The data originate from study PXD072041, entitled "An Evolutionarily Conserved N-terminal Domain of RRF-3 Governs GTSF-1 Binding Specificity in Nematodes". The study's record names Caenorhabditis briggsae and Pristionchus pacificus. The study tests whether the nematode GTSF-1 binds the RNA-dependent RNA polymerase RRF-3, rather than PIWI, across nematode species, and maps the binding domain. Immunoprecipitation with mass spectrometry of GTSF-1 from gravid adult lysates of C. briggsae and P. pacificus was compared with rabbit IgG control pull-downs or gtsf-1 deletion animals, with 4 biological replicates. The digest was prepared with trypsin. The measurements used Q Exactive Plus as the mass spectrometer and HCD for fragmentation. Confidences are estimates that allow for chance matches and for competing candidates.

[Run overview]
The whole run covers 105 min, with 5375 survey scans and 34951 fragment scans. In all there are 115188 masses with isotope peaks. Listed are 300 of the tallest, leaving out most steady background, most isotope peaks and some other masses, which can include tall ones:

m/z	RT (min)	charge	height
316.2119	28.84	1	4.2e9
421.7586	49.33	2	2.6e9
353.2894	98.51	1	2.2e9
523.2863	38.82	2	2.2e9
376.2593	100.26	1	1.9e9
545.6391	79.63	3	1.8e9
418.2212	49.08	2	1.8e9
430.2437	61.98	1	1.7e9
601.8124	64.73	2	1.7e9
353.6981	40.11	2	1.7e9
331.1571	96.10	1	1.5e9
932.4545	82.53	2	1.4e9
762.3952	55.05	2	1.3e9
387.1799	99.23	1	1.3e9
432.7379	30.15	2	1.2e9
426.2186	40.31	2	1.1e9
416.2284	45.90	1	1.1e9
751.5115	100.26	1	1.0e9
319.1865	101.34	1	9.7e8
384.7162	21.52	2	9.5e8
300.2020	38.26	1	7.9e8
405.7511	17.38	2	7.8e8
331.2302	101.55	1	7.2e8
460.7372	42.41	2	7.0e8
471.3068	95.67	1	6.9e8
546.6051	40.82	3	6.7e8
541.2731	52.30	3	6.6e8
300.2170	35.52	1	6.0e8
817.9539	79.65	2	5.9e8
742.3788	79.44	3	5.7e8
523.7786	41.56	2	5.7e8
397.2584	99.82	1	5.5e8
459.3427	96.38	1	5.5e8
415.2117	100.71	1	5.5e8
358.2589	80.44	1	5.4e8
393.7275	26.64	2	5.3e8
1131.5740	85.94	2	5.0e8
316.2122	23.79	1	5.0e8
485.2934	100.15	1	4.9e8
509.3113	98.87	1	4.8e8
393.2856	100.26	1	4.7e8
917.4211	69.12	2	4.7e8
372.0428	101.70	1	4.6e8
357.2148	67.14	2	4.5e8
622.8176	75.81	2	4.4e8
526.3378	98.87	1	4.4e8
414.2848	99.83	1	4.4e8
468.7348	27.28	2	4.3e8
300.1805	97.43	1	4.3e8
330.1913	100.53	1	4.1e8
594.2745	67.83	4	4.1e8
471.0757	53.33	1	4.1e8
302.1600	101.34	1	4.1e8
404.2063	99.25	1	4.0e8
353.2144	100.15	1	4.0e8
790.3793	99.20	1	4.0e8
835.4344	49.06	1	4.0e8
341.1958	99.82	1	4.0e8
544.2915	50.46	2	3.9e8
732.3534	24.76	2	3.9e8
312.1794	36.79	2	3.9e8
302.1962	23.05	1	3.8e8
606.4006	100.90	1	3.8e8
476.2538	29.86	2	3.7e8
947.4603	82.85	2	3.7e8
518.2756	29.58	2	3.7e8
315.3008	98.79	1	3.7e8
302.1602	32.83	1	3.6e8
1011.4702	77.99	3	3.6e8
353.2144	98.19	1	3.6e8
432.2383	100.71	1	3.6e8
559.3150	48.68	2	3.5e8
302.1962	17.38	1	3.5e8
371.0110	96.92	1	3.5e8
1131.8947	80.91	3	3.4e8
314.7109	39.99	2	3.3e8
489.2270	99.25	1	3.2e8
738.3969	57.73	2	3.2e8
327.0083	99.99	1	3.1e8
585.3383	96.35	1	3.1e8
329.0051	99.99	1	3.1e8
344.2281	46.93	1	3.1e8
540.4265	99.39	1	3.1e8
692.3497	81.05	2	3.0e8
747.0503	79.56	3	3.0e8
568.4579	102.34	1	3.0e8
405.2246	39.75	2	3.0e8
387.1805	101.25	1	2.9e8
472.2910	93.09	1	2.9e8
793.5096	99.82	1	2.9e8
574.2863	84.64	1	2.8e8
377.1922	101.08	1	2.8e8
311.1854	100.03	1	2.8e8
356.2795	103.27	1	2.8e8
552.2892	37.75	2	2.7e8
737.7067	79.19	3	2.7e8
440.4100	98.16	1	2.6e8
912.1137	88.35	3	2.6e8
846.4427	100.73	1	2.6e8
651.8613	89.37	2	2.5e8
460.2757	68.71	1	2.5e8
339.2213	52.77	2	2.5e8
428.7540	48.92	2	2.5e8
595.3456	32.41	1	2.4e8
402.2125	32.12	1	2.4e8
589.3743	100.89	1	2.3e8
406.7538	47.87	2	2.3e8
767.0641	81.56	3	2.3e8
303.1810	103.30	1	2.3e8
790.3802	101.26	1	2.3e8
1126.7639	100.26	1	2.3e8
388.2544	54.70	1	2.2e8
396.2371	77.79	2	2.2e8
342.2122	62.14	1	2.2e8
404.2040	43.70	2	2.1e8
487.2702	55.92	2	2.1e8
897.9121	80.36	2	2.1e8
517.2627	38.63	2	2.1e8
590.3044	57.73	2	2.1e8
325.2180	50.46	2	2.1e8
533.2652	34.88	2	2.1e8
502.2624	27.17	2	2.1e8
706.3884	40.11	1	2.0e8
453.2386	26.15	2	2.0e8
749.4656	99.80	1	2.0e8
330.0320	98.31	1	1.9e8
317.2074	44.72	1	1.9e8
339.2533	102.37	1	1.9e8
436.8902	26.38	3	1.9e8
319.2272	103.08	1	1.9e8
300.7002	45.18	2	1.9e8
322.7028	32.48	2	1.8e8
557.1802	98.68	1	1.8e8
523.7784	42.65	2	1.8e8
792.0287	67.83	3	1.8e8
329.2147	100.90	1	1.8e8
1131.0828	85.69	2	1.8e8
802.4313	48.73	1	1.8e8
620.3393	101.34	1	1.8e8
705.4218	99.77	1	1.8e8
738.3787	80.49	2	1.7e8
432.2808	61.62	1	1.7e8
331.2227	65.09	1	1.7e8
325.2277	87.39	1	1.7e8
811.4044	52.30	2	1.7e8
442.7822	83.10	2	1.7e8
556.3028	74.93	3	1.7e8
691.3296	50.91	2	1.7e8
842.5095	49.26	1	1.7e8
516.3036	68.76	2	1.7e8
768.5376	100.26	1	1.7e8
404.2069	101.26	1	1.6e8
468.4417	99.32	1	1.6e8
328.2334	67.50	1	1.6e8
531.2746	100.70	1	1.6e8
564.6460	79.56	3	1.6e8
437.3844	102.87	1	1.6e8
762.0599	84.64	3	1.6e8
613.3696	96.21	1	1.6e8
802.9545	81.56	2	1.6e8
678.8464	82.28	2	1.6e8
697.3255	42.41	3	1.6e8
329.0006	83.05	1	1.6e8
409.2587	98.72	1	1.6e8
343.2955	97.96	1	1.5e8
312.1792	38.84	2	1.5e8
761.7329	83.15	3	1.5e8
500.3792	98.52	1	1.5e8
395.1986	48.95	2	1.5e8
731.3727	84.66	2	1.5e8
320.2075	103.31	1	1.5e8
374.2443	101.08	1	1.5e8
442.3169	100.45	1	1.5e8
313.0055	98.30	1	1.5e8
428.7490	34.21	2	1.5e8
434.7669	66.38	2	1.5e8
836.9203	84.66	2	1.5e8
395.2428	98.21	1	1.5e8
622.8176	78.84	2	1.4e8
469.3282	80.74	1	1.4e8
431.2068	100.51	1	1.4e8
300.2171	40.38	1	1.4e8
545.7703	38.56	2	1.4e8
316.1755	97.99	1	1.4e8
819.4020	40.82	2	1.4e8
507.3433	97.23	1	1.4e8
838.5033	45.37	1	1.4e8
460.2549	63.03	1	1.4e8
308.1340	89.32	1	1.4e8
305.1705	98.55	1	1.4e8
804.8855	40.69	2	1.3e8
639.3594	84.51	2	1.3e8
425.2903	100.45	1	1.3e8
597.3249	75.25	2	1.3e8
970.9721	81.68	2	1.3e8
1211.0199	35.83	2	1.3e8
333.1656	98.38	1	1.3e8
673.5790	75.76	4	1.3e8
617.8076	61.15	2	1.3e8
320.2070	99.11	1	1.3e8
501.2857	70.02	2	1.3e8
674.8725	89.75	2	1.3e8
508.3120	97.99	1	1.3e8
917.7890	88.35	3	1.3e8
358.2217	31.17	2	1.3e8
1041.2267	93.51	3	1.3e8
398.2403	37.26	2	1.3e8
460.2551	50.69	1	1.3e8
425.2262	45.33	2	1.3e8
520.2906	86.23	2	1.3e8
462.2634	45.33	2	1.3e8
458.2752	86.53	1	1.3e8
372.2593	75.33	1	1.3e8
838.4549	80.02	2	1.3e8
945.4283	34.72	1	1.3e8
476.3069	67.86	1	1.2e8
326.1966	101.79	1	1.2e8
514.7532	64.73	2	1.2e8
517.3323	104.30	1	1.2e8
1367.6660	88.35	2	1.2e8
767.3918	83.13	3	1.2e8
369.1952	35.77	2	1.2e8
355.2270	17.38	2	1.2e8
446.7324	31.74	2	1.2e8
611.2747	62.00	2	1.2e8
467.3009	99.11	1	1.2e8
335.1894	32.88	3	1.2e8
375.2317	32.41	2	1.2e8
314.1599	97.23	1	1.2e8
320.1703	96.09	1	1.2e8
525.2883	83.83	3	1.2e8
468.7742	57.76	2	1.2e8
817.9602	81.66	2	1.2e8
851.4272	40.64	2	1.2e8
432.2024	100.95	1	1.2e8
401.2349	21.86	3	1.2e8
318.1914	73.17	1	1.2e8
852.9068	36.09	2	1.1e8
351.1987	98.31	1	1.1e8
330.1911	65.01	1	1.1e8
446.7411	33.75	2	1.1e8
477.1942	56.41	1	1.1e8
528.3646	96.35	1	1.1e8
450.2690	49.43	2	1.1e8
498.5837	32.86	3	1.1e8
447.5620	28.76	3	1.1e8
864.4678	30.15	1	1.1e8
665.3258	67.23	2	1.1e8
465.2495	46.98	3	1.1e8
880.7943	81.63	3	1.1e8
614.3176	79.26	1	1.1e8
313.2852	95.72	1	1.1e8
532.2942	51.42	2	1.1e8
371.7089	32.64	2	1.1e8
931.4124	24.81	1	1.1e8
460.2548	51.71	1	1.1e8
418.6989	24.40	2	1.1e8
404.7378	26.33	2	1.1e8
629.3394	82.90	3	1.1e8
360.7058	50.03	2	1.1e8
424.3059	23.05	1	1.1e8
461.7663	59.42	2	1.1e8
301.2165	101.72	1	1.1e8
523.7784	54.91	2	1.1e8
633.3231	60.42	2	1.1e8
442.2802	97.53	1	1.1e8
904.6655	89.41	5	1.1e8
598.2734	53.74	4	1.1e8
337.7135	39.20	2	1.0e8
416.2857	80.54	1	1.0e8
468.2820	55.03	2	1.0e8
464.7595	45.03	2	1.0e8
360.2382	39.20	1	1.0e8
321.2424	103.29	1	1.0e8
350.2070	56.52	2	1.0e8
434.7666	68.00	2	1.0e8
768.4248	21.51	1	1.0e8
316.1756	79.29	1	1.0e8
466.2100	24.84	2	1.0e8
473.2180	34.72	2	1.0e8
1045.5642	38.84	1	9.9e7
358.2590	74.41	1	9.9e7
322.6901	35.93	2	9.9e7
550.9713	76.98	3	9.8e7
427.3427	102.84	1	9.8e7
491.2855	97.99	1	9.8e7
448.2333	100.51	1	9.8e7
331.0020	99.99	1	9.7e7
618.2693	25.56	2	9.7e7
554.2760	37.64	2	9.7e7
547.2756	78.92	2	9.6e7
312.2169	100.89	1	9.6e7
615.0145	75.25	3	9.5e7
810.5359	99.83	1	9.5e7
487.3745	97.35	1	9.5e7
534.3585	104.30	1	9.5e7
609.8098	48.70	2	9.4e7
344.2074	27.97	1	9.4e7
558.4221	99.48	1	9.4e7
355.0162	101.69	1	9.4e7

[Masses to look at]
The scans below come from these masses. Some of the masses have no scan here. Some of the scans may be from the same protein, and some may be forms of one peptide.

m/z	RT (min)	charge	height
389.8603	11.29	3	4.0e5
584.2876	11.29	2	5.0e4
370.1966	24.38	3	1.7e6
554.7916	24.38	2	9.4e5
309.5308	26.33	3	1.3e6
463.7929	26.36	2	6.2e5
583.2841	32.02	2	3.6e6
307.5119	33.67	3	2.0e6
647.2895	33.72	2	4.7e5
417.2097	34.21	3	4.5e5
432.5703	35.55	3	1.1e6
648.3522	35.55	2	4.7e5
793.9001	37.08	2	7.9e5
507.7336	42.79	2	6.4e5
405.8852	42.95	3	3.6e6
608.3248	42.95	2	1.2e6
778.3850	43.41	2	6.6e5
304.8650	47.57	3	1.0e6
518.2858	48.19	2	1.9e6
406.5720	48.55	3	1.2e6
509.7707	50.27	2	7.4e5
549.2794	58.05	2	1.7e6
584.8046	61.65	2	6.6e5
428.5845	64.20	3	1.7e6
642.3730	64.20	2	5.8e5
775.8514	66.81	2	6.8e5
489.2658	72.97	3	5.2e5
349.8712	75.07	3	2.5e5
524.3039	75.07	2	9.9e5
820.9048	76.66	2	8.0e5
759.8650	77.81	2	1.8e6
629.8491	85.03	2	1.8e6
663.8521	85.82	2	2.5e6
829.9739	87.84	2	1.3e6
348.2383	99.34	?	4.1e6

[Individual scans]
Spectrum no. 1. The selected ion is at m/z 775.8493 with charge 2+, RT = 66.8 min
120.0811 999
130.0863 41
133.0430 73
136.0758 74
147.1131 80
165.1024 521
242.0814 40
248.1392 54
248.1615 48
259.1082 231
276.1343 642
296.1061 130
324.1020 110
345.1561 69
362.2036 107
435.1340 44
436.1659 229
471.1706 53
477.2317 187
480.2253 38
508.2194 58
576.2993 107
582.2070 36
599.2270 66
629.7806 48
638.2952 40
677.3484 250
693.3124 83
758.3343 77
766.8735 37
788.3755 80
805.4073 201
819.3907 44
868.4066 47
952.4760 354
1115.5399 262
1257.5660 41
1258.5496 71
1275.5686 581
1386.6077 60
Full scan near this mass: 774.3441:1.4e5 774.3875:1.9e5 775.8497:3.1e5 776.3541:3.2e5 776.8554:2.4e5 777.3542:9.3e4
Peak labels: 147.11: y1, 248.16: y2, 362.20: y3, 477.23: y4, 576.30: y5, 677.35: y6, 805.41: y7, 952.48: y8, 1115.54: y9, 1275.57: y10, 638.30: y10^2, 276.13: b2, 436.17: b3, 599.23: b4, 130.09: y1-NH3, 788.38: y7-NH3, 1257.57: y10-H2O, 1258.55: y10-NH3, 629.78: y10-NH3^2, 1386.61: y11-NH3, 693.31: y11-H2O^2, 259.11: b2-NH3, 582.21: b4-NH3, 248.14: a2, 296.11: int C[Carbamidomethyl]Y-CO, 324.10: int C[Carbamidomethyl]Y, 471.17: int C[Carbamidomethyl]YF, 120.08: F immonium, 133.04: C(cam) immonium, 136.08: Y immonium
Possible peptides:
1. FQC[Carbamidomethyl]YFQTVDNTK, probability 99%
Source protein: GOLD domain-containing protein (WBGene00096763, A0A2A6CC40, Pristionchus pacificus)

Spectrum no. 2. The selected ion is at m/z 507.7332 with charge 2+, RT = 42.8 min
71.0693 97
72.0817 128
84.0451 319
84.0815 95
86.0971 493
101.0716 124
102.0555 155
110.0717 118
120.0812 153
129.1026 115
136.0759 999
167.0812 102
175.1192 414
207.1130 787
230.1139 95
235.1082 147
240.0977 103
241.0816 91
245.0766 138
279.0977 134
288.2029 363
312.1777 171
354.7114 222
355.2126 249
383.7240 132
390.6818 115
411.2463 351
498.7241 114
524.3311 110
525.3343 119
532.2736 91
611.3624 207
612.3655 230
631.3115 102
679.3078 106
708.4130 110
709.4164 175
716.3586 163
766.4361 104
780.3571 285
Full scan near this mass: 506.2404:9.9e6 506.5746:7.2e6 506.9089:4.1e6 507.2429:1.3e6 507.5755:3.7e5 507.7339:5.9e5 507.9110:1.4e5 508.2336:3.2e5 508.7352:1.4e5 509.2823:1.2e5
Peak labels: 175.12: y1, 288.20: y2, 532.27: y4, 679.31: y5, 780.36: y6, 390.68: y6^2, 235.11: b2, 716.36: y6-CH4SO, 207.11: a2, 498.72: p-H2O^2, 84.05: E-H2O immonium, 86.10: L/I immonium, 102.06: E immonium, 120.08: F immonium
Possible peptides:
1. SFTM[Oxidation]EDIR, probability 99%
Source protein: Branched-chain-amino-acid aminotransferase (WBGene00109249, A0A2A6BJN8, Pristionchus pacificus)
Further peaks fit a co-eluting peptide: QEYDESGPSIVHR/3 at m/z 506.24, with 312.18: y2, 411.25: y3, 524.33: y4, 611.36: y5, 708.41: y6

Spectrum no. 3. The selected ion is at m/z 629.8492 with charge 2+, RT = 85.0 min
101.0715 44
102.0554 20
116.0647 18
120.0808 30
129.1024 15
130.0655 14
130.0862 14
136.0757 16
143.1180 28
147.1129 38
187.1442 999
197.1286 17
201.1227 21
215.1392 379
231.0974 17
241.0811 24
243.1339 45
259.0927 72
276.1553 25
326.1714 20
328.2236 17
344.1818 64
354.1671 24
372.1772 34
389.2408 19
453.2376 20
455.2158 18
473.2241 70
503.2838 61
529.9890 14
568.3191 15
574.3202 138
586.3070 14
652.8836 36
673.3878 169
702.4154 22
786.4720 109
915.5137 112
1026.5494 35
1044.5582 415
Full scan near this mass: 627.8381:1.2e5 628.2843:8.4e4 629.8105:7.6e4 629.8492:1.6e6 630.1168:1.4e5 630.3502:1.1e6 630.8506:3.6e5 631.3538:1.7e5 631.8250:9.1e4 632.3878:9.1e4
Peak labels: 147.11: y1, 276.16: y2, 389.24: y3, 503.28: y4, 574.32: y5, 673.39: y6, 786.47: y7, 915.51: y8, 1044.56: y9, 215.14: b2, 344.18: b3, 473.22: b4, 586.31: b5, 129.10: y1-H2O, 130.09: y1-NH3, 1026.55: y9-H2O, 197.13: b2-H2O, 326.17: b3-H2O, 455.22: b4-H2O, 187.14: a2, 231.10: int EE-CO, 241.08: int EE-H2O, 243.13: int IE, 259.09: int EE, 354.17: int IEE-H2O, 372.18: int IEE, 102.06: E immonium
Possible peptides:
1. TIEEIVANLEK, probability 99%
Source protein: 3-hydroxyisobutyryl-CoA hydrolase, mitochondrial (WBGene00276018, A0A2A6BBS4, Pristionchus pacificus)

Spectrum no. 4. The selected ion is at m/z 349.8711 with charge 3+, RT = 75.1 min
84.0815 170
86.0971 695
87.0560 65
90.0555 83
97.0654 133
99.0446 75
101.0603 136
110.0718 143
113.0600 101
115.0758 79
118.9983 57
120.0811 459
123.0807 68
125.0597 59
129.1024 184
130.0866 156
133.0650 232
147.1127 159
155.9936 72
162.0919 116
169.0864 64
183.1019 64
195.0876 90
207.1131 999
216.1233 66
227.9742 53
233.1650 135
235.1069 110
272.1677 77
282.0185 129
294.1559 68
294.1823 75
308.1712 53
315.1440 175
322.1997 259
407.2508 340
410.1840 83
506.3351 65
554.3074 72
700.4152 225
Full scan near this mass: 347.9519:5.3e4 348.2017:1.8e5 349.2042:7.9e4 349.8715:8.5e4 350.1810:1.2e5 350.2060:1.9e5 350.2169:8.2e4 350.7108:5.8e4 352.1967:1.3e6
Peak labels: 147.11: y1, 294.18: y2, 506.34: y4, 322.20: y5^2, 700.42: y6, 407.25: y7^2, 235.11: b2, 129.10: y1-H2O, 130.09: y1-NH3, 207.11: a2, 195.09: int GH, 294.16: int GHV, 308.17: int IGH, 84.08: K-NH3 immonium, 86.10: L/I immonium, 110.07: H immonium, 120.08: F immonium
Possible peptides:
1. SFIGHVLFK, probability 99%
Source protein: glucuronosyltransferase (WBGene00113804, A0A2A6C2Z7, Pristionchus pacificus)

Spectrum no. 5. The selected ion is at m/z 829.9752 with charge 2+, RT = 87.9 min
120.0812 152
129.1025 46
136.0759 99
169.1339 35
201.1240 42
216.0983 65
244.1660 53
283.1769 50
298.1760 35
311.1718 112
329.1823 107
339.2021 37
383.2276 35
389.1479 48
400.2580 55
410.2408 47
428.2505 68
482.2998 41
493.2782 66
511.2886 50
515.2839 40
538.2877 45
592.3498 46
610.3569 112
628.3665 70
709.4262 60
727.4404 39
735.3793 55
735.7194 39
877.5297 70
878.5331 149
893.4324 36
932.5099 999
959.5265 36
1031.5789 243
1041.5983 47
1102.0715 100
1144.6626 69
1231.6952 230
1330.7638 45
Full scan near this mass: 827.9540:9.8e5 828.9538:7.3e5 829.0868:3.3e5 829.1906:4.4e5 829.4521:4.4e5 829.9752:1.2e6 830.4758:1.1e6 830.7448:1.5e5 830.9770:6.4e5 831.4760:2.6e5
Peak labels: 932.51: y8, 1031.58: y9, 1144.66: y10, 1231.70: y11, 1330.76: y12, 216.10: b3, 329.18: b4, 428.25: b5, 515.28: b6, 628.37: b7, 727.44: b8, 129.10: y1-H2O, 311.17: b4-H2O, 410.24: b5-H2O, 610.36: b7-H2O, 709.43: b8-H2O, 400.26: a5, 201.12: int SL, 538.29: int PPTEI, 120.08: F immonium
Possible peptides:
1. GASLVSLVPPTEITFK, probability 90%
Source protein: Major sperm protein (WBGene00304410, A0A8R1V262, Pristionchus pacificus)

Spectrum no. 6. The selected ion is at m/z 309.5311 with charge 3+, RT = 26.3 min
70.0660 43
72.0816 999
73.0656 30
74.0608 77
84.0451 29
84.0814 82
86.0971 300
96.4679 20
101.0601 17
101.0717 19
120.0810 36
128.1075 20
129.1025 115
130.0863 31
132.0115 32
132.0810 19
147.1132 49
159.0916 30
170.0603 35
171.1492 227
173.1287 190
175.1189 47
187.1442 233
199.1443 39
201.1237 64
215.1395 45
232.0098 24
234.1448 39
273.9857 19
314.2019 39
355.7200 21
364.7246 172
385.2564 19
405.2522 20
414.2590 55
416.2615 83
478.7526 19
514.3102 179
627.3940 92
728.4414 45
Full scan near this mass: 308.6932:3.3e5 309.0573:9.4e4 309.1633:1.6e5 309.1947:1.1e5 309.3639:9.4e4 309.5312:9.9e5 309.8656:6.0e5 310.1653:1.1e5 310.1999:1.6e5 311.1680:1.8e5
Peak labels: 147.11: y1, 74.06: y1^2, 514.31: y4, 627.39: y5, 314.20: y5^2, 728.44: y6, 364.72: y6^2, 414.26: y7^2, 199.14: b2, 129.10: y1-H2O, 130.09: y1-NH3, 355.72: y6-H2O^2, 405.25: y7-H2O^2, 171.15: a2, 173.13: int VT-CO, 187.14: int TL-CO, 201.12: int VT, 215.14: int TL, 70.07: P immonium, 72.08: V immonium, 84.08: K-NH3 immonium, 86.10: L/I immonium
Possible peptides:
1. VVTLNRPK, probability 99%
Source protein: 3-hydroxyisobutyryl-CoA hydrolase, mitochondrial (WBGene00276018, A0A2A6BBS4, Pristionchus pacificus)

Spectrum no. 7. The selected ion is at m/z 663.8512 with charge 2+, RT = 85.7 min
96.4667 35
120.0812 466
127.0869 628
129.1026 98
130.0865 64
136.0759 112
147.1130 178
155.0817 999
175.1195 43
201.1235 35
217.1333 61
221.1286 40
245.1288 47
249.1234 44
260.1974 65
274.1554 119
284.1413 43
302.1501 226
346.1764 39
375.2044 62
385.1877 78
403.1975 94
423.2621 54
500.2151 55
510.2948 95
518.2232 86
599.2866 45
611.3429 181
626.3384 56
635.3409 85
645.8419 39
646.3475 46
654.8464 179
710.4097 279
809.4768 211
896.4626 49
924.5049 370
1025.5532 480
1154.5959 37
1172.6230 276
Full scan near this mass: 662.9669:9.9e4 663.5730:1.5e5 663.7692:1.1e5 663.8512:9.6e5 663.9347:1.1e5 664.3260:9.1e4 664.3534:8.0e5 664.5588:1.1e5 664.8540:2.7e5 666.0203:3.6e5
Peak labels: 147.11: y1, 260.20: y2, 423.26: y3, 510.29: y4, 611.34: y5, 710.41: y6, 809.48: y7, 924.50: y8, 1025.55: y9, 1172.62: y10, 635.34: y11^2, 155.08: b2, 302.15: b3, 403.20: b4, 518.22: b5, 129.10: y1-H2O, 130.09: y1-NH3, 626.34: y11-H2O^2, 284.14: b3-H2O, 385.19: b4-H2O, 500.22: b5-H2O, 599.29: b6-H2O, 127.09: a2, 274.16: a3, 375.20: a4, 654.85: p-H2O^2, 201.12: int VT, 217.13: int PF-CO, 221.13: int FT-CO, 245.13: int PF, 249.12: int FT, 346.18: int PFT, 120.08: F immonium, 136.08: Y immonium
Possible peptides:
1. GPFTDVVTSYLK, probability 99%
Source protein: Major sperm protein (WBGene00304410, A0A8R1V262, Pristionchus pacificus)

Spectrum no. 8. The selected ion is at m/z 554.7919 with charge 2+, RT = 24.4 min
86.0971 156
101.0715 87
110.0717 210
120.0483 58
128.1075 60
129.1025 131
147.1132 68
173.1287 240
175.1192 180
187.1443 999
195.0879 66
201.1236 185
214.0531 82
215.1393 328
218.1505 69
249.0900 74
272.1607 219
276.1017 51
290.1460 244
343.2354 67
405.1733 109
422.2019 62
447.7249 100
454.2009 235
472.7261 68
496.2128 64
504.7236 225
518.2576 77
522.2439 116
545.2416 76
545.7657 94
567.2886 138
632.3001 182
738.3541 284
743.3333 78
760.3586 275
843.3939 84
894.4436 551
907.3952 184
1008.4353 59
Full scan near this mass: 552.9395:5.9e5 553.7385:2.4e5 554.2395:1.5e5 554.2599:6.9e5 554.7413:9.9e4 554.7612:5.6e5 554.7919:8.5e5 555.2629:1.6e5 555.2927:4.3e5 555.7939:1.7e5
Peak labels: 147.11: y1, 218.15: y2, 567.29: y5, 738.35: y7, 894.44: y9, 447.72: y9^2, 215.14: b2, 272.16: b3, 129.10: y1-H2O, 201.12: y2-NH3, 187.14: a2, 86.10: L/I immonium, 110.07: H immonium
Possible peptides:
1. TLGVGNPHDAK, probability 99%
Source protein: Branched-chain-amino-acid aminotransferase (WBGene00109249, A0A2A6BJN8, Pristionchus pacificus)

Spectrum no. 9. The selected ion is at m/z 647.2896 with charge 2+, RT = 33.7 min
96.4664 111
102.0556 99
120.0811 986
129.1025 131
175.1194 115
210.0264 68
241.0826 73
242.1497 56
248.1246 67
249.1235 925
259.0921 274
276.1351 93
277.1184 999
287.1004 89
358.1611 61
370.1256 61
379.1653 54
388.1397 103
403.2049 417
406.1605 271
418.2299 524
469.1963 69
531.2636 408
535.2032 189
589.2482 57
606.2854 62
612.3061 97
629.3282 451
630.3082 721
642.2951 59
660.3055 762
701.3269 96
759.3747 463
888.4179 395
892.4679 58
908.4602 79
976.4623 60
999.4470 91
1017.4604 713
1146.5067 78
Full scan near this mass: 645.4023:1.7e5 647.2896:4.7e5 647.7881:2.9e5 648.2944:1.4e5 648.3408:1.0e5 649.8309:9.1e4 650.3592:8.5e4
Peak labels: 175.12: y1, 403.20: y4, 531.26: y5, 660.31: y6, 759.37: y7, 888.42: y8, 1017.46: y9, 1146.51: y10, 277.12: b2, 406.16: b3, 535.20: b4, 642.30: y6-H2O, 999.45: y9-H2O, 249.12: a2, 241.08: int EE-H2O, 259.09: int EE, 358.16: int EEV, 102.06: E immonium, 120.08: F immonium
Possible peptides:
1. FEEEVEQGGNR, probability 99%
Source protein: Anion exchange protein (WBGene00096993, A0A2A6BMW2, Pristionchus pacificus)

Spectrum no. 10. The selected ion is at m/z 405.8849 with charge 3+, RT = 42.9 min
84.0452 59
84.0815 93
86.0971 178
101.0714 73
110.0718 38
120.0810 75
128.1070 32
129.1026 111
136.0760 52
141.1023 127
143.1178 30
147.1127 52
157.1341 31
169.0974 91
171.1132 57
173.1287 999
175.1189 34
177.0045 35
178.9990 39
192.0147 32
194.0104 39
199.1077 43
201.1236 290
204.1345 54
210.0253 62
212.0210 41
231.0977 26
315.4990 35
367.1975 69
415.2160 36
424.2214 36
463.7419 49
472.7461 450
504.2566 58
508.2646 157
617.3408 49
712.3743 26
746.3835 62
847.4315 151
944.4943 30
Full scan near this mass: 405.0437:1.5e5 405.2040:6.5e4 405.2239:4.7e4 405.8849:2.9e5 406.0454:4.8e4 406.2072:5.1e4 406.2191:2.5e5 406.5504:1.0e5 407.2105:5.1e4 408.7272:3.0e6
Peak labels: 147.11: y1, 204.13: y2, 367.20: y3, 504.26: y4, 617.34: y5, 746.38: y6, 847.43: y7, 424.22: y7^2, 472.75: y8^2, 315.50: y8^3, 508.26: y9^2, 201.12: b2, 129.10: y1-H2O, 415.22: y7-H2O^2, 463.74: y8-H2O^2, 173.13: a2, 141.10: int AP-CO, 143.12: int VA-CO, 169.10: int AP, 171.11: int VA, 199.11: int PT, 231.10: int TE, 84.05: E-H2O immonium, 84.08: K-NH3 immonium, 86.10: L/I immonium, 110.07: H immonium, 136.08: Y immonium
Possible peptides:
1. TVAPTELHYGK, probability 99%
Source protein: Major sperm protein (WBGene00304410, A0A8R1V262, Pristionchus pacificus)

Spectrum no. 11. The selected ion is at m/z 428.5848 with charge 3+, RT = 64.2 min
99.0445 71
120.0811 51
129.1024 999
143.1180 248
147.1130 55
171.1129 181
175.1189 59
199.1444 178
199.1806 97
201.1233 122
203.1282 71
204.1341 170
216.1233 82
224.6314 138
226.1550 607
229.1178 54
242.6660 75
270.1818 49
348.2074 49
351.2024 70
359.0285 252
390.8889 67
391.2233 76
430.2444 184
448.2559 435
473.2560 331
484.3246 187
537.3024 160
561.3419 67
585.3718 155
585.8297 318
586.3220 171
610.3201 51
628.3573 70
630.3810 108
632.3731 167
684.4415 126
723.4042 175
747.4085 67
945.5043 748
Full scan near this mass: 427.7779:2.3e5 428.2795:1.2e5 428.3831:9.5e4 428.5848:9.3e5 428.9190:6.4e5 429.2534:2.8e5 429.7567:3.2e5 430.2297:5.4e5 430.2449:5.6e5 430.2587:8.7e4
Peak labels: 147.11: y1, 204.13: y2, 351.20: y3, 448.26: y4, 224.63: y4^2, 561.34: y5, 747.41: y7, 945.50: y9, 473.26: y9^2, 537.30: y10^2, 585.83: y11^2, 390.89: y11^3, 723.40: b7, 129.10: y1-H2O, 430.24: y4-H2O, 610.32: int PKPTGE, 120.08: F immonium, 391.22: y11^3 13C
Possible peptides:
1. IPKPTGELPFGK, probability 99%
Source protein: Branched-chain-amino-acid aminotransferase (WBGene00109249, A0A2A6BJN8, Pristionchus pacificus)

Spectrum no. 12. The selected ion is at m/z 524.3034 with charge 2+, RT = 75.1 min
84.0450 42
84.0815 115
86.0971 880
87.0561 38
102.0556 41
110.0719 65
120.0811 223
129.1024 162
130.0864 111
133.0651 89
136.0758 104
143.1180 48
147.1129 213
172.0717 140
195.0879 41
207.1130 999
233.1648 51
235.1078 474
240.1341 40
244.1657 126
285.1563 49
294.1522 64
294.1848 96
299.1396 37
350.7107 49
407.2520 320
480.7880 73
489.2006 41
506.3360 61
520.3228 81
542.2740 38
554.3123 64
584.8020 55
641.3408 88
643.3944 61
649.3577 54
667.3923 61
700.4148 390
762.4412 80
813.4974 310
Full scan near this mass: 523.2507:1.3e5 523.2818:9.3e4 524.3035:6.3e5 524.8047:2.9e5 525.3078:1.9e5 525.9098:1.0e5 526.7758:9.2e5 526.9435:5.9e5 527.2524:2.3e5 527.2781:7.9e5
Same neutral mass as scan 4, in a different charge state and at about the same time. The peaks in common include that scan's b2, y1, y2, y4, y6 and y7^2.
Peak labels: 147.11: y1, 294.18: y2, 506.34: y4, 643.39: y5, 700.41: y6, 350.71: y6^2, 813.50: y7, 407.25: y7^2, 480.79: y8^2, 235.11: b2, 542.27: b5, 641.34: b6, 129.10: y1-H2O, 130.09: y1-NH3, 207.11: a2, 195.09: int GH, 84.08: K-NH3 immonium, 86.10: L/I immonium, 110.07: H immonium, 120.08: F immonium
Possible peptides:
1. SFIGHVLFK, probability 99%
Source protein: glucuronosyltransferase (WBGene00113804, A0A2A6C2Z7, Pristionchus pacificus)

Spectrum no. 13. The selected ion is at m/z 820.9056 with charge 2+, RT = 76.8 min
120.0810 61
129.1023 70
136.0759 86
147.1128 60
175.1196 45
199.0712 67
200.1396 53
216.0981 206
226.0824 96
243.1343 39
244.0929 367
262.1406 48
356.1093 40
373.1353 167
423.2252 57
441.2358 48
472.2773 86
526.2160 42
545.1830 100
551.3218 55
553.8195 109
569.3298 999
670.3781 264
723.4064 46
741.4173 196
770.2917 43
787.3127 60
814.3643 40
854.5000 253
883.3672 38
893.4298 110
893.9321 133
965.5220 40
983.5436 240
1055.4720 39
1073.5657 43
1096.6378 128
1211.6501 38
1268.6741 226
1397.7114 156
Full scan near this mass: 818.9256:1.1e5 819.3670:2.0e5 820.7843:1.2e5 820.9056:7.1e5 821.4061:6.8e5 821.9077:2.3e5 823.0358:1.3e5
Peak labels: 147.11: y1, 262.14: y2, 472.28: y4, 569.33: y5, 670.38: y6, 741.42: y7, 854.50: y8, 983.54: y9, 1096.64: y10, 1211.65: y11, 1268.67: y12, 1397.71: y13, 244.09: b2, 373.14: b3, 545.18: b5, 787.31: b7, 129.10: y1-H2O, 551.32: y5-H2O, 723.41: y7-H2O, 965.52: y9-H2O, 226.08: b2-H2O, 356.11: b3-NH3, 770.29: b7-NH3, 883.37: b8-NH3, 216.10: a2, 243.13: int LE, 423.23: int PPLD
Possible peptides:
1. NEEGDLELATPPLDK, probability 99%
Source protein: Branched-chain-amino-acid aminotransferase (WBGene00109249, A0A2A6BJN8, Pristionchus pacificus)

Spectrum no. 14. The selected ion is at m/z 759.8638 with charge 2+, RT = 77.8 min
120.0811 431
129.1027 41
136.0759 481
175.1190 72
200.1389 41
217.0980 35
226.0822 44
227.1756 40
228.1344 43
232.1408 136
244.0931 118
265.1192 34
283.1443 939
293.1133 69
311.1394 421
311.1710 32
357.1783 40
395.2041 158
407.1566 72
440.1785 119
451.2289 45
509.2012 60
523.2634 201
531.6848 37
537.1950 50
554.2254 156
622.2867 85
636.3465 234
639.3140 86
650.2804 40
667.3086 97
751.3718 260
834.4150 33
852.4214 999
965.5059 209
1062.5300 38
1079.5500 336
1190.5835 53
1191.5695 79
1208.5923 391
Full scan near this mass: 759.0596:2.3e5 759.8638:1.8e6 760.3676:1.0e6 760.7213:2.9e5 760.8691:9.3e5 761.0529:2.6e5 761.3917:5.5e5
Peak labels: 175.12: y1, 232.14: y2, 395.20: y3, 523.26: y4, 636.35: y5, 751.37: y6, 852.42: y7, 965.51: y8, 1079.55: y9, 1208.59: y10, 311.14: b2, 440.18: b3, 554.23: b4, 667.31: b5, 834.42: y7-H2O, 1062.53: y9-NH3, 1190.58: y10-H2O, 1191.57: y10-NH3, 537.20: b4-NH3, 650.28: b5-NH3, 283.14: a2, 639.31: a5, 200.14: int NI-CO, 226.08: int EN-H2O, 228.13: int NI, 244.09: int EN, 265.12: int YE-CO, 293.11: int YE, 357.18: int ENI, 407.16: int YEN, 120.08: F immonium, 136.08: Y immonium
Possible peptides:
1. FYENITDIQYGR, probability 99%
Source protein: Branched-chain-amino-acid aminotransferase (WBGene00109249, A0A2A6BJN8, Pristionchus pacificus)

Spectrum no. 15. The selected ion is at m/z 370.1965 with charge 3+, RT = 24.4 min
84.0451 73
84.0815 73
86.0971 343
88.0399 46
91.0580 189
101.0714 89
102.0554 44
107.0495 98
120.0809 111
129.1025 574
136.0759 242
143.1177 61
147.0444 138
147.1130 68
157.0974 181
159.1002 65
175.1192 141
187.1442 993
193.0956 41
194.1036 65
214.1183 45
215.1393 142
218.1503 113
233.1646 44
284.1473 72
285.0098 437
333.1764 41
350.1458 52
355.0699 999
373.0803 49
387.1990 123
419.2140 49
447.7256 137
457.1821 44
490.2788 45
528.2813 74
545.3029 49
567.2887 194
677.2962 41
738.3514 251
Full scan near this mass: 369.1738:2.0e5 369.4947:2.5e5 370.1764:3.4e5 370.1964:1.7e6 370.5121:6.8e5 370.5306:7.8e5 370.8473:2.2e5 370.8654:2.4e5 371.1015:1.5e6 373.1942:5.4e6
The same neutral mass as scan 8, at another charge and at about the same time. Shared peaks include that scan's b2, y1, y2, y5, y7 and y9^2.
Peak labels: 147.11: y1, 218.15: y2, 333.18: y3, 567.29: y5, 284.15: y5^2, 738.35: y7, 419.21: y8^2, 447.73: y9^2, 215.14: b2, 129.10: y1-H2O, 187.14: a2, 214.12: int GVG, 350.15: int PHD, 84.08: K-NH3 immonium, 86.10: L/I immonium, 88.04: D immonium
Possible peptides:
1. TLGVGNPHDAK, probability 99%
Source protein: Branched-chain-amino-acid aminotransferase (WBGene00109249, A0A2A6BJN8, Pristionchus pacificus)

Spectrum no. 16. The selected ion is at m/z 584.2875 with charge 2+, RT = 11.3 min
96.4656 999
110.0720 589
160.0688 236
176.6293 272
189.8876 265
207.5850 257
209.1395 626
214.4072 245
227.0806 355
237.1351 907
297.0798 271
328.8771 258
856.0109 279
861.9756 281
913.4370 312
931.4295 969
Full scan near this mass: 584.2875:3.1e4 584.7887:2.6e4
Peak labels: 931.43: y7, 237.14: b2, 913.44: y7-H2O, 209.14: a2, 110.07: H immonium
Possible peptides:
1. HVHQYEQAR, probability 60%
2. something unlisted, probability 40%
Source protein: Anion exchange protein (WBGene00096993, A0A2A6BMW2, Pristionchus pacificus), if the peptide is right

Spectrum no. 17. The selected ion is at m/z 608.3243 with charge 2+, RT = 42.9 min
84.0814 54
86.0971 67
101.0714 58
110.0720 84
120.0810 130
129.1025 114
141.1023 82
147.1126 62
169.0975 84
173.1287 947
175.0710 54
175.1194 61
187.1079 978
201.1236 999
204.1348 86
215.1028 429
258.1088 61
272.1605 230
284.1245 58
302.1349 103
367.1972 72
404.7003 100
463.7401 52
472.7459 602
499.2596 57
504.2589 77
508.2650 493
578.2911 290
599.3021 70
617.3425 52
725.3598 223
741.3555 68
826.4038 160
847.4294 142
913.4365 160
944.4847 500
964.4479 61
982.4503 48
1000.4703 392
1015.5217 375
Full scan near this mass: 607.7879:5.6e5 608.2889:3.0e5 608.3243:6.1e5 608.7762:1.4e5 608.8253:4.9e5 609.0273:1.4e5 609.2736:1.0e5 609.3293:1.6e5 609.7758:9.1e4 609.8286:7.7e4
Same neutral mass as scan 10, in a different charge state and at about the same time. Recurring here: that scan's y1, y2, y3, y4, y5, y7, y8^2 and y9^2.
Peak labels: 147.11: y1, 204.13: y2, 367.20: y3, 504.26: y4, 617.34: y5, 847.43: y7, 944.48: y8, 472.75: y8^2, 1015.52: y9, 508.27: y9^2, 201.12: b2, 272.16: b3, 599.30: b6, 129.10: y1-H2O, 187.11: y2-NH3, 463.74: y8-H2O^2, 499.26: y9-H2O^2, 173.13: a2, 141.10: int AP-CO, 169.10: int AP, 741.36: int PTELHY, 84.08: K-NH3 immonium, 86.10: L/I immonium, 110.07: H immonium
Possible peptides:
1. TVAPTELHYGK, probability 99%
Source protein: Major sperm protein (WBGene00304410, A0A8R1V262, Pristionchus pacificus)
Further peaks fit a co-eluting peptide: DVSSTFSQTSR/2 at m/z 607.79, with 175.12: y1, 215.10: b2, 302.13: b3, 578.29: y5, 725.36: y6, 826.40: y7, 913.44: y8, 1000.47: y9

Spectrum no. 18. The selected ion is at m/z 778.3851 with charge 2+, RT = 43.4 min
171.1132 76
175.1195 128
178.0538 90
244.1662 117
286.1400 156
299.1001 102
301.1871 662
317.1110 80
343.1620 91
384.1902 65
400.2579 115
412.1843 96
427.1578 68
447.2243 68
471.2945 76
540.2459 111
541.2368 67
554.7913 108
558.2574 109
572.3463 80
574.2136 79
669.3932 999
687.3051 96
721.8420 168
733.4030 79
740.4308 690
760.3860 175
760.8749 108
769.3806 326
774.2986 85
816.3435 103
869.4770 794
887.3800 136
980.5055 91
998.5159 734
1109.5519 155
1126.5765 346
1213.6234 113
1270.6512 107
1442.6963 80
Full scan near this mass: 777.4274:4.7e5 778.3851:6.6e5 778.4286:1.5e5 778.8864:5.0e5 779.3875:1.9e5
Peak labels: 244.17: y2, 301.19: y3, 400.26: y4, 471.29: y5, 572.35: y6, 669.39: y7, 740.43: y8, 869.48: y9, 998.52: y10, 1126.58: y11, 1213.62: y12, 1270.65: y13, 1442.70: y15, 721.84: y15^2, 171.11: b2, 286.14: b3, 343.16: b4, 558.26: b6, 687.31: b7, 816.34: b8, 887.38: b9, 980.51: y10-H2O, 1109.55: y11-NH3, 554.79: y11-H2O^2, 412.18: b5-H2O, 540.25: b6-H2O, 769.38: p-H2O^2, 317.11: int GDGS
Possible peptides:
1. IGDGSQEEAPTAVGPK, probability 99%
Source protein: Uncharacterized protein (WBGene00112935, A0A2A6B3W8, Pristionchus pacificus)

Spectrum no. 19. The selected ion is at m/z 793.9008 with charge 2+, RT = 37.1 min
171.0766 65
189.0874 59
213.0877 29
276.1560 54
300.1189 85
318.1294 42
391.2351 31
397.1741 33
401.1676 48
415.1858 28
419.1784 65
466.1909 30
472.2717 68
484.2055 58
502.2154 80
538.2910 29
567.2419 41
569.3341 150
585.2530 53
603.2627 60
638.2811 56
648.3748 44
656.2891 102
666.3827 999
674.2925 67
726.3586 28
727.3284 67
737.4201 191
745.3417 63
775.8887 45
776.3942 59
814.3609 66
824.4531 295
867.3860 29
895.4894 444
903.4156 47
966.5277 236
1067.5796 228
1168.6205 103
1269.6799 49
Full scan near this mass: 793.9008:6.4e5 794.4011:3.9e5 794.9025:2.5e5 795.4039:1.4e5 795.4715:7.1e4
Peak labels: 276.16: y2, 569.33: y5, 666.38: y6, 737.42: y7, 824.45: y8, 895.49: y9, 966.53: y10, 1067.58: y11, 1168.62: y12, 1269.68: y13, 189.09: b2, 318.13: b3, 419.18: b4, 648.37: y6-H2O, 171.08: b2-H2O, 300.12: b3-H2O, 401.17: b4-H2O, 502.22: b5-H2O, 603.26: b6-H2O, 745.34: b8-H2O, 903.42: b10-H2O, 391.24: int PPPV
Possible peptides:
1. STETTTAASAPPPVEK, probability 99%
Source protein: Branched-chain-amino-acid aminotransferase (WBGene00109249, A0A2A6BJN8, Pristionchus pacificus)

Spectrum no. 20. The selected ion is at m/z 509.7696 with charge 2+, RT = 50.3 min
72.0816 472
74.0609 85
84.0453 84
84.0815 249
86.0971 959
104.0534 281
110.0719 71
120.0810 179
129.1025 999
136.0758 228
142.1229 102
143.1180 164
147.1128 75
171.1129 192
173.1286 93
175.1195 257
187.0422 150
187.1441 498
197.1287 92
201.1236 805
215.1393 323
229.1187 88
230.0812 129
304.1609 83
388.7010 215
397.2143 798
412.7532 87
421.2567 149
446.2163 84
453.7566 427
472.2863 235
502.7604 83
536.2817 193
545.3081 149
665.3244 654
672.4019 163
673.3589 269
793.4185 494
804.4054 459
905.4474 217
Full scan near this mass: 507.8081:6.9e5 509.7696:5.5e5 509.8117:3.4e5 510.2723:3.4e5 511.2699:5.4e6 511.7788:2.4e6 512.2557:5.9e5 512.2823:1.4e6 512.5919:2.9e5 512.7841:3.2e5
Peak labels: 175.12: y1, 304.16: y2, 545.31: y4, 673.36: y5, 804.41: y6, 905.45: y7, 215.14: b2, 197.13: b2-H2O, 187.14: a2, 74.06: T immonium, 84.05: E-H2O immonium, 86.10: L/I immonium, 104.05: M immonium
Possible peptides:
1. LTMQQIER, probability 90%
Source protein: 3-hydroxyisobutyryl-CoA hydrolase, mitochondrial (WBGene00276018, A0A2A6BBS4, Pristionchus pacificus)

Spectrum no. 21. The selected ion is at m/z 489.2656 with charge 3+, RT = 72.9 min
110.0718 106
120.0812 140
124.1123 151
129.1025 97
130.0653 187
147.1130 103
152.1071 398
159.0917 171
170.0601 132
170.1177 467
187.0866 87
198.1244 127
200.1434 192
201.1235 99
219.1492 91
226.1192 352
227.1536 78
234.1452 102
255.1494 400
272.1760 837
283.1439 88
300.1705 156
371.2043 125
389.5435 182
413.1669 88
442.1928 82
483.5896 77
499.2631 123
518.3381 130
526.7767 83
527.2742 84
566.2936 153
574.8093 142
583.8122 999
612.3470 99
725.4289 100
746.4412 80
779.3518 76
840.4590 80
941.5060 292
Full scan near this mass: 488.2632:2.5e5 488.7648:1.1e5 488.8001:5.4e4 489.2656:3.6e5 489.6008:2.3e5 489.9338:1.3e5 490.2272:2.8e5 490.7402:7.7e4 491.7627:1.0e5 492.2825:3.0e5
Peak labels: 147.11: y1, 234.15: y2, 371.20: y3, 499.26: y4, 612.35: y5, 725.43: y6, 840.46: y7, 941.51: y8, 583.81: y10^2, 389.54: y10^3, 300.17: b2, 129.10: y1-H2O, 526.78: y9-NH3^2, 574.81: y10-H2O^2, 272.18: a2, 483.59: p-NH3^3, 198.12: int PQ-CO, 226.12: int PQ, 442.19: int PQTD, 110.07: H immonium, 159.09: W immonium, 527.27: y9-NH3^2 13C
Possible peptides:
1. WLPQTDLLQHSK, probability 99%
Source protein: glucuronosyltransferase (WBGene00113804, A0A2A6C2Z7, Pristionchus pacificus)

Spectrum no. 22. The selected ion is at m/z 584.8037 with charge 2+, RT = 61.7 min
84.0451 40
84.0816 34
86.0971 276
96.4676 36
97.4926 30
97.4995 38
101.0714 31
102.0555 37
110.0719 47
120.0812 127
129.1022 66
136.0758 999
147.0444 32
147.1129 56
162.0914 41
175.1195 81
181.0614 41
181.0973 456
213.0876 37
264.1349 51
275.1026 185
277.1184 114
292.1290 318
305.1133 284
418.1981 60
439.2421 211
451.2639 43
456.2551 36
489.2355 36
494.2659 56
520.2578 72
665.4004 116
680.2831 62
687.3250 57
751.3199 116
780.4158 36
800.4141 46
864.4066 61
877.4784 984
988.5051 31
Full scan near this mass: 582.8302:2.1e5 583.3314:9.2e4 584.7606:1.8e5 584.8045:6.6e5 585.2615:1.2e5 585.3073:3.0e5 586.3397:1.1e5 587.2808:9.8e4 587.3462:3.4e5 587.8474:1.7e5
Peak labels: 175.12: y1, 451.26: y3, 665.40: y5, 780.42: y6, 877.48: y7, 439.24: y7^2, 292.13: b2, 988.51: y8-NH3, 494.27: y8-H2O^2, 275.10: b2-NH3, 264.13: a2, 213.09: int PD, 84.05: Q-NH3 immonium, 86.10: L/I immonium, 101.07: Q immonium, 136.08: Y immonium
Possible peptides:
1. YQPDTIYIR, probability 99%
Source protein: Anion exchange protein (WBGene00096993, A0A2A6BMW2, Pristionchus pacificus)

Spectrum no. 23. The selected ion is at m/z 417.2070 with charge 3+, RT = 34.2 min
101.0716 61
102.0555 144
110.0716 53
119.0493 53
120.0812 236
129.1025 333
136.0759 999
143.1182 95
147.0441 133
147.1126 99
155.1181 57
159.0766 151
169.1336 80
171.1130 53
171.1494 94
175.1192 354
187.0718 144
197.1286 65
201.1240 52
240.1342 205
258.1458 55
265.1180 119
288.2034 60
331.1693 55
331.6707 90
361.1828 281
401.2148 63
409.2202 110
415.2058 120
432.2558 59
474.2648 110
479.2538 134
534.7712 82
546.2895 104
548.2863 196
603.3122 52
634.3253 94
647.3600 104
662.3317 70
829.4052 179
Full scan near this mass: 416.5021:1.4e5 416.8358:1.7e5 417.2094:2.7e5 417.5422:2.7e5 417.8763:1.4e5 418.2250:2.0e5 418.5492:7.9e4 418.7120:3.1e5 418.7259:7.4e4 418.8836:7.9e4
Peak labels: 175.12: y1, 361.18: y3, 474.26: y4, 603.31: y5, 829.41: y7, 415.21: y7^2, 479.25: y8^2, 534.77: y9-H2O^2, 265.12: a2, 159.08: int AD-CO, 187.07: int AD, 240.13: int EK-H2O, 258.15: int EK, 102.06: E immonium, 136.08: Y immonium
Possible peptides:
1. YEKPEEIADR, probability 99%
Source protein: glucuronosyltransferase (WBGene00113804, A0A2A6C2Z7, Pristionchus pacificus)

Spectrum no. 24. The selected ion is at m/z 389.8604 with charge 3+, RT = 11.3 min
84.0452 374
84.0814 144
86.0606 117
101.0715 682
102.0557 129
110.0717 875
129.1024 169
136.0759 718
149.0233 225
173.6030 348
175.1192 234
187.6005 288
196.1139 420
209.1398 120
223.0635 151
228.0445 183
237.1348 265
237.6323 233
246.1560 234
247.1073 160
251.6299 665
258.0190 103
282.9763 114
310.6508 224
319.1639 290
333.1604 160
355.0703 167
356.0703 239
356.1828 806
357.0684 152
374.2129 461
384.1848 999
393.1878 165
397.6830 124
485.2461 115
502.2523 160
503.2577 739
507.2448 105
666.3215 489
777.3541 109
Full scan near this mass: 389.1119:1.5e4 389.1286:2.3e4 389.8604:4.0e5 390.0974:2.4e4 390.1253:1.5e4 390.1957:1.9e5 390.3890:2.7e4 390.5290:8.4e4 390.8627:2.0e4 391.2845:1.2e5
Peak labels: 175.12: y1, 246.16: y2, 374.21: y3, 503.26: y4, 666.32: y5, 237.13: b2, 187.60: b3^2, 502.25: b4, 251.63: b4^2, 333.16: b5^2, 397.68: b6^2, 485.25: y4-H2O, 777.35: y6-NH3, 507.24: y8-NH3^2, 356.18: b3-H2O, 209.14: a2, 384.18: p-NH3^3, 84.05: E-H2O immonium, 101.07: Q immonium, 102.06: E immonium, 110.07: H immonium, 136.08: Y immonium
Possible peptides:
1. HVHQYEQAR, probability 99%
Source protein: Anion exchange protein (WBGene00096993, A0A2A6BMW2, Pristionchus pacificus)

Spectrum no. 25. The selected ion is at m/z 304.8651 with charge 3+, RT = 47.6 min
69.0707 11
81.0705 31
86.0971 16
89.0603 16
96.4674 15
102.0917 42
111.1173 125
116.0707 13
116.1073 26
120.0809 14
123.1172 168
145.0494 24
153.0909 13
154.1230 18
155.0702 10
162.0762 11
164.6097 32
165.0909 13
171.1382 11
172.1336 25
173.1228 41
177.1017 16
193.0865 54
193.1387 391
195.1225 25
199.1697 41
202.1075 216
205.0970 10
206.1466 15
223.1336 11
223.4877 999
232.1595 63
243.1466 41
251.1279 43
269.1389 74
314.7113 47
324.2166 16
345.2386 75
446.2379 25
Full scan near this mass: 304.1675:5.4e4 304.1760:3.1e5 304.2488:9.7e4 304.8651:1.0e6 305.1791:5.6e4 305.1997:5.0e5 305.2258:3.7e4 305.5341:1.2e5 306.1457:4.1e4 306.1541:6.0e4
Peak labels: nothing assigned
Possible peptides: no peptide assigned

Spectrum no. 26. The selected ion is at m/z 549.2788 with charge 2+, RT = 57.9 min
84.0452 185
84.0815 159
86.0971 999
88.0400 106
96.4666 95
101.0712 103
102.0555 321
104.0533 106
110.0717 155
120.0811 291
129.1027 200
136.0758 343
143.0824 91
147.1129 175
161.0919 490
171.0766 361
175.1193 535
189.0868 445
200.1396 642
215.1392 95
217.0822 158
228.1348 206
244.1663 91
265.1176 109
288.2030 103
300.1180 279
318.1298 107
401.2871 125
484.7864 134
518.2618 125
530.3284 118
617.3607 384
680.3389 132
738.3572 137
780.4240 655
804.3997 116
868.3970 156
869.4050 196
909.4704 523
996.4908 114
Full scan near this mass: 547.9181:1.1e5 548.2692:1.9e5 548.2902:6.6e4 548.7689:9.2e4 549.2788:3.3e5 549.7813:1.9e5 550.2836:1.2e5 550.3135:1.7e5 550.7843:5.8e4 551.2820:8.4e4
Peak labels: 175.12: y1, 288.20: y2, 401.29: y3, 530.33: y4, 617.36: y5, 780.42: y6, 909.47: y7, 996.49: y8, 189.09: b2, 318.13: b3, 171.08: b2-H2O, 300.12: b3-H2O, 161.09: a2, 217.08: int SE, 84.05: E-H2O immonium, 86.10: L/I immonium, 102.06: E immonium, 136.08: Y immonium
Possible peptides:
1. TSEYSELIR, probability 99%
Source protein: Uncharacterized protein (WBGene00118250, A0A2A6CZL4, Pristionchus pacificus)

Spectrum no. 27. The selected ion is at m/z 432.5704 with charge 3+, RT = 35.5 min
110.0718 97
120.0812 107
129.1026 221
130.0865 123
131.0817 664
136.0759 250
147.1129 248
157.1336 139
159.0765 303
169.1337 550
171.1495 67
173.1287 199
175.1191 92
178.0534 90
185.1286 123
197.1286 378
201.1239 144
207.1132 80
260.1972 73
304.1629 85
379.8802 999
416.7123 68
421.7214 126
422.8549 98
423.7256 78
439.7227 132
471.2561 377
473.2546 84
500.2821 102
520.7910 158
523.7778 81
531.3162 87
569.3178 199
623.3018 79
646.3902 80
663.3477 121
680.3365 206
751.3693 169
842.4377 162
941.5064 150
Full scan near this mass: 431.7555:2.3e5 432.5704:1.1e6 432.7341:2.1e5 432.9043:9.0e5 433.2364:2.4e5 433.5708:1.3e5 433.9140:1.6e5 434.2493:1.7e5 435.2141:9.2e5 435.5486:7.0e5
Peak labels: 147.11: y1, 260.20: y2, 531.32: y5, 842.44: y8, 421.72: y8^2, 941.51: y9, 471.26: y9^2, 520.79: y10^2, 569.32: y11^2, 379.88: y11^3, 159.08: b2, 129.10: y1-H2O, 130.09: y1-NH3, 131.08: a2, 110.07: H immonium
Possible peptides:
1. SAPVVSSHAEALK, probability 99%
Source protein: glucuronosyltransferase (WBGene00113804, A0A2A6C2Z7, Pristionchus pacificus)

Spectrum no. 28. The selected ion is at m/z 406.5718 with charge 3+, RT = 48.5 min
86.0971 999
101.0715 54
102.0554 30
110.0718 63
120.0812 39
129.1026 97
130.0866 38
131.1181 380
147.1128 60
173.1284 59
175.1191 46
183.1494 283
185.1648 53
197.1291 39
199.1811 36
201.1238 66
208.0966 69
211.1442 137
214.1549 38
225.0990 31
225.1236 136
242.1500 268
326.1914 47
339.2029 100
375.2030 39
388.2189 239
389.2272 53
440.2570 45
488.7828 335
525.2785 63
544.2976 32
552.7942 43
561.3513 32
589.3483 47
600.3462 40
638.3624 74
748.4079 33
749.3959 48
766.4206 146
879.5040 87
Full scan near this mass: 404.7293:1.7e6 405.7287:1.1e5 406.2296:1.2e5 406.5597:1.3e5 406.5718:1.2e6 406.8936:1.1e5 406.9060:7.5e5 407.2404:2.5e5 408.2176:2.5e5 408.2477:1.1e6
Peak labels: 147.11: y1, 388.22: y4, 525.28: y5, 638.36: y6, 766.42: y7, 879.50: y8, 440.26: y8^2, 488.78: y9^2, 326.19: y9^3, 242.15: b2, 339.20: b3, 129.10: y1-H2O, 130.09: y1-NH3, 748.41: y7-H2O, 749.40: y7-NH3, 375.20: y7-NH3^2, 544.30: y10-NH3^2, 225.12: b2-NH3, 214.15: a2, 183.15: int PL-CO, 211.14: int PL, 589.35: int PLQLH, 86.10: L/I immonium, 101.07: Q immonium, 110.07: H immonium
Possible peptides:
1. LQPLQLHPGSK, probability 99%
Source protein: Branched-chain-amino-acid aminotransferase (WBGene00109249, A0A2A6BJN8, Pristionchus pacificus)

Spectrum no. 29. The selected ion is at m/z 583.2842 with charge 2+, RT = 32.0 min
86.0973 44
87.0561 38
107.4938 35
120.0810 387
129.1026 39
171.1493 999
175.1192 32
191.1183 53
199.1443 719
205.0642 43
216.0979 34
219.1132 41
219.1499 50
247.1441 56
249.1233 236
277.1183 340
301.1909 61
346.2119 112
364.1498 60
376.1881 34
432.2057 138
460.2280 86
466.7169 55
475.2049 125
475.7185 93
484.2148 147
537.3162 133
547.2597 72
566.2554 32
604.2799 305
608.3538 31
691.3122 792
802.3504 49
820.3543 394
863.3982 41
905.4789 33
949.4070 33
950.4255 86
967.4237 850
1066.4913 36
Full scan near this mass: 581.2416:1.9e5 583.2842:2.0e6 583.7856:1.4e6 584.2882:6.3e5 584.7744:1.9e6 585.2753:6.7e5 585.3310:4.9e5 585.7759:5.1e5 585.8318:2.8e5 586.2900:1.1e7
Peak labels: 175.12: y1, 460.23: y4, 547.26: y5, 604.28: y6, 691.31: y7, 820.35: y8, 967.42: y9, 484.21: y9^2, 1066.49: y10, 199.14: b2, 346.21: b3, 802.35: y8-H2O, 949.41: y9-H2O, 475.20: y9-H2O^2, 171.15: a2, 219.15: int VF-CO, 247.14: int VF, 249.12: int FE-CO, 277.12: int FE, 364.15: int FES, 376.19: int VFE, 87.06: N immonium, 120.08: F immonium
Possible peptides:
1. VVFESGSGNNR, probability 99%
Source protein: Major sperm protein (WBGene00304410, A0A8R1V262, Pristionchus pacificus)

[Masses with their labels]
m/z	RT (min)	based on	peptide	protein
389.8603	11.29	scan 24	HVHQYEQAR	Anion exchange protein (A0A2A6BMW2)
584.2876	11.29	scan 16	HVHQYEQAR (uncertain)	Anion exchange protein (A0A2A6BMW2), if the peptide is right
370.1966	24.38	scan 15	TLGVGNPHDAK	Branched-chain-amino-acid aminotransferase (A0A2A6BJN8)
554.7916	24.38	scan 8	TLGVGNPHDAK	Branched-chain-amino-acid aminotransferase (A0A2A6BJN8)
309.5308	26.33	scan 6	VVTLNRPK	3-hydroxyisobutyryl-CoA hydrolase, mitochondrial (A0A2A6BBS4)
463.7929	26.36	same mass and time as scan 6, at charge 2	VVTLNRPK	3-hydroxyisobutyryl-CoA hydrolase, mitochondrial (A0A2A6BBS4)
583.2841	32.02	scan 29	VVFESGSGNNR	Major sperm protein (A0A8R1V262)
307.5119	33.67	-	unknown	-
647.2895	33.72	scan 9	FEEEVEQGGNR	Anion exchange protein (A0A2A6BMW2)
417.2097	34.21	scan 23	YEKPEEIADR	glucuronosyltransferase (A0A2A6C2Z7)
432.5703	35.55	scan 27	SAPVVSSHAEALK	glucuronosyltransferase (A0A2A6C2Z7)
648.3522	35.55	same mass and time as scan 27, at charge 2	SAPVVSSHAEALK	glucuronosyltransferase (A0A2A6C2Z7)
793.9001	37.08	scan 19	STETTTAASAPPPVEK	Branched-chain-amino-acid aminotransferase (A0A2A6BJN8)
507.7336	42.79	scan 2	SFTM[Oxidation]EDIR	Branched-chain-amino-acid aminotransferase (A0A2A6BJN8)
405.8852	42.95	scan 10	TVAPTELHYGK	Major sperm protein (A0A8R1V262)
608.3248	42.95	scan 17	TVAPTELHYGK	Major sperm protein (A0A8R1V262)
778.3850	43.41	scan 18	IGDGSQEEAPTAVGPK	Uncharacterized protein (A0A2A6B3W8)
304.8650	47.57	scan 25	unknown	-
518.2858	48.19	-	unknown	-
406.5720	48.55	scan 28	LQPLQLHPGSK	Branched-chain-amino-acid aminotransferase (A0A2A6BJN8)
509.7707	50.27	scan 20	LTMQQIER	3-hydroxyisobutyryl-CoA hydrolase, mitochondrial (A0A2A6BBS4)
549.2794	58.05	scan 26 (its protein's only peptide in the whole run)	TSEYSELIR	Uncharacterized protein (A0A2A6CZL4) (rests on one peptide)
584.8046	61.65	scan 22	YQPDTIYIR	Anion exchange protein (A0A2A6BMW2)
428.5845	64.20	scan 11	IPKPTGELPFGK	Branched-chain-amino-acid aminotransferase (A0A2A6BJN8)
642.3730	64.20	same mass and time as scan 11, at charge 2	IPKPTGELPFGK	Branched-chain-amino-acid aminotransferase (A0A2A6BJN8)
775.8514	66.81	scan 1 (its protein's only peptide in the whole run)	FQC[Carbamidomethyl]YFQTVDNTK	GOLD domain-containing protein (A0A2A6CC40) (rests on one peptide)
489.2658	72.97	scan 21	WLPQTDLLQHSK	glucuronosyltransferase (A0A2A6C2Z7)
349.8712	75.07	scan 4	SFIGHVLFK	glucuronosyltransferase (A0A2A6C2Z7)
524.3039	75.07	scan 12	SFIGHVLFK	glucuronosyltransferase (A0A2A6C2Z7)
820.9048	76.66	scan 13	NEEGDLELATPPLDK	Branched-chain-amino-acid aminotransferase (A0A2A6BJN8)
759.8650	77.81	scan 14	FYENITDIQYGR	Branched-chain-amino-acid aminotransferase (A0A2A6BJN8)
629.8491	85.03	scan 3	TIEEIVANLEK	3-hydroxyisobutyryl-CoA hydrolase, mitochondrial (A0A2A6BBS4)
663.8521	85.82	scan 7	GPFTDVVTSYLK	Major sperm protein (A0A8R1V262)
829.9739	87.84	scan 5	GASLVSLVPPTEITFK	Major sperm protein (A0A8R1V262)
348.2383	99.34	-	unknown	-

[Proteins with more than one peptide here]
- Scans 2, 8, 11, 13, 14, 15, 19 and 28: 7 peptides of Branched-chain-amino-acid aminotransferase (WBGene00109249, A0A2A6BJN8, Pristionchus pacificus). These scans cover residues 39-54, 80-91, 116-126, 212-222, 308-322, 350-357 and 411-422 of its 434 residues.
- Scans 3, 6 and 20: 3 peptides of 3-hydroxyisobutyryl-CoA hydrolase, mitochondrial (WBGene00276018, A0A2A6BBS4, Pristionchus pacificus). These scans cover residues 448-455, 677-687 and 710-717 of its 791 residues.
- Scans 4, 12, 21, 23 and 27: 4 peptides of glucuronosyltransferase (WBGene00113804, A0A2A6C2Z7, Pristionchus pacificus). These scans cover residues 383-395, 594-602, 724-733 and 743-754 of its 1479 residues.
- Scans 5, 7, 10, 17 and 29: 4 peptides of Major sperm protein (WBGene00304410, A0A8R1V262, Pristionchus pacificus). These scans cover residues 6-33, 110-120 and 123-133 of its 175 residues.
- Scans 9, 22 and 24: 3 peptides of Anion exchange protein (WBGene00096993, A0A2A6BMW2, Pristionchus pacificus). These scans cover residues 100-110, 178-186 and 972-980 of its 1197 residues. Scan 16 may belong here too.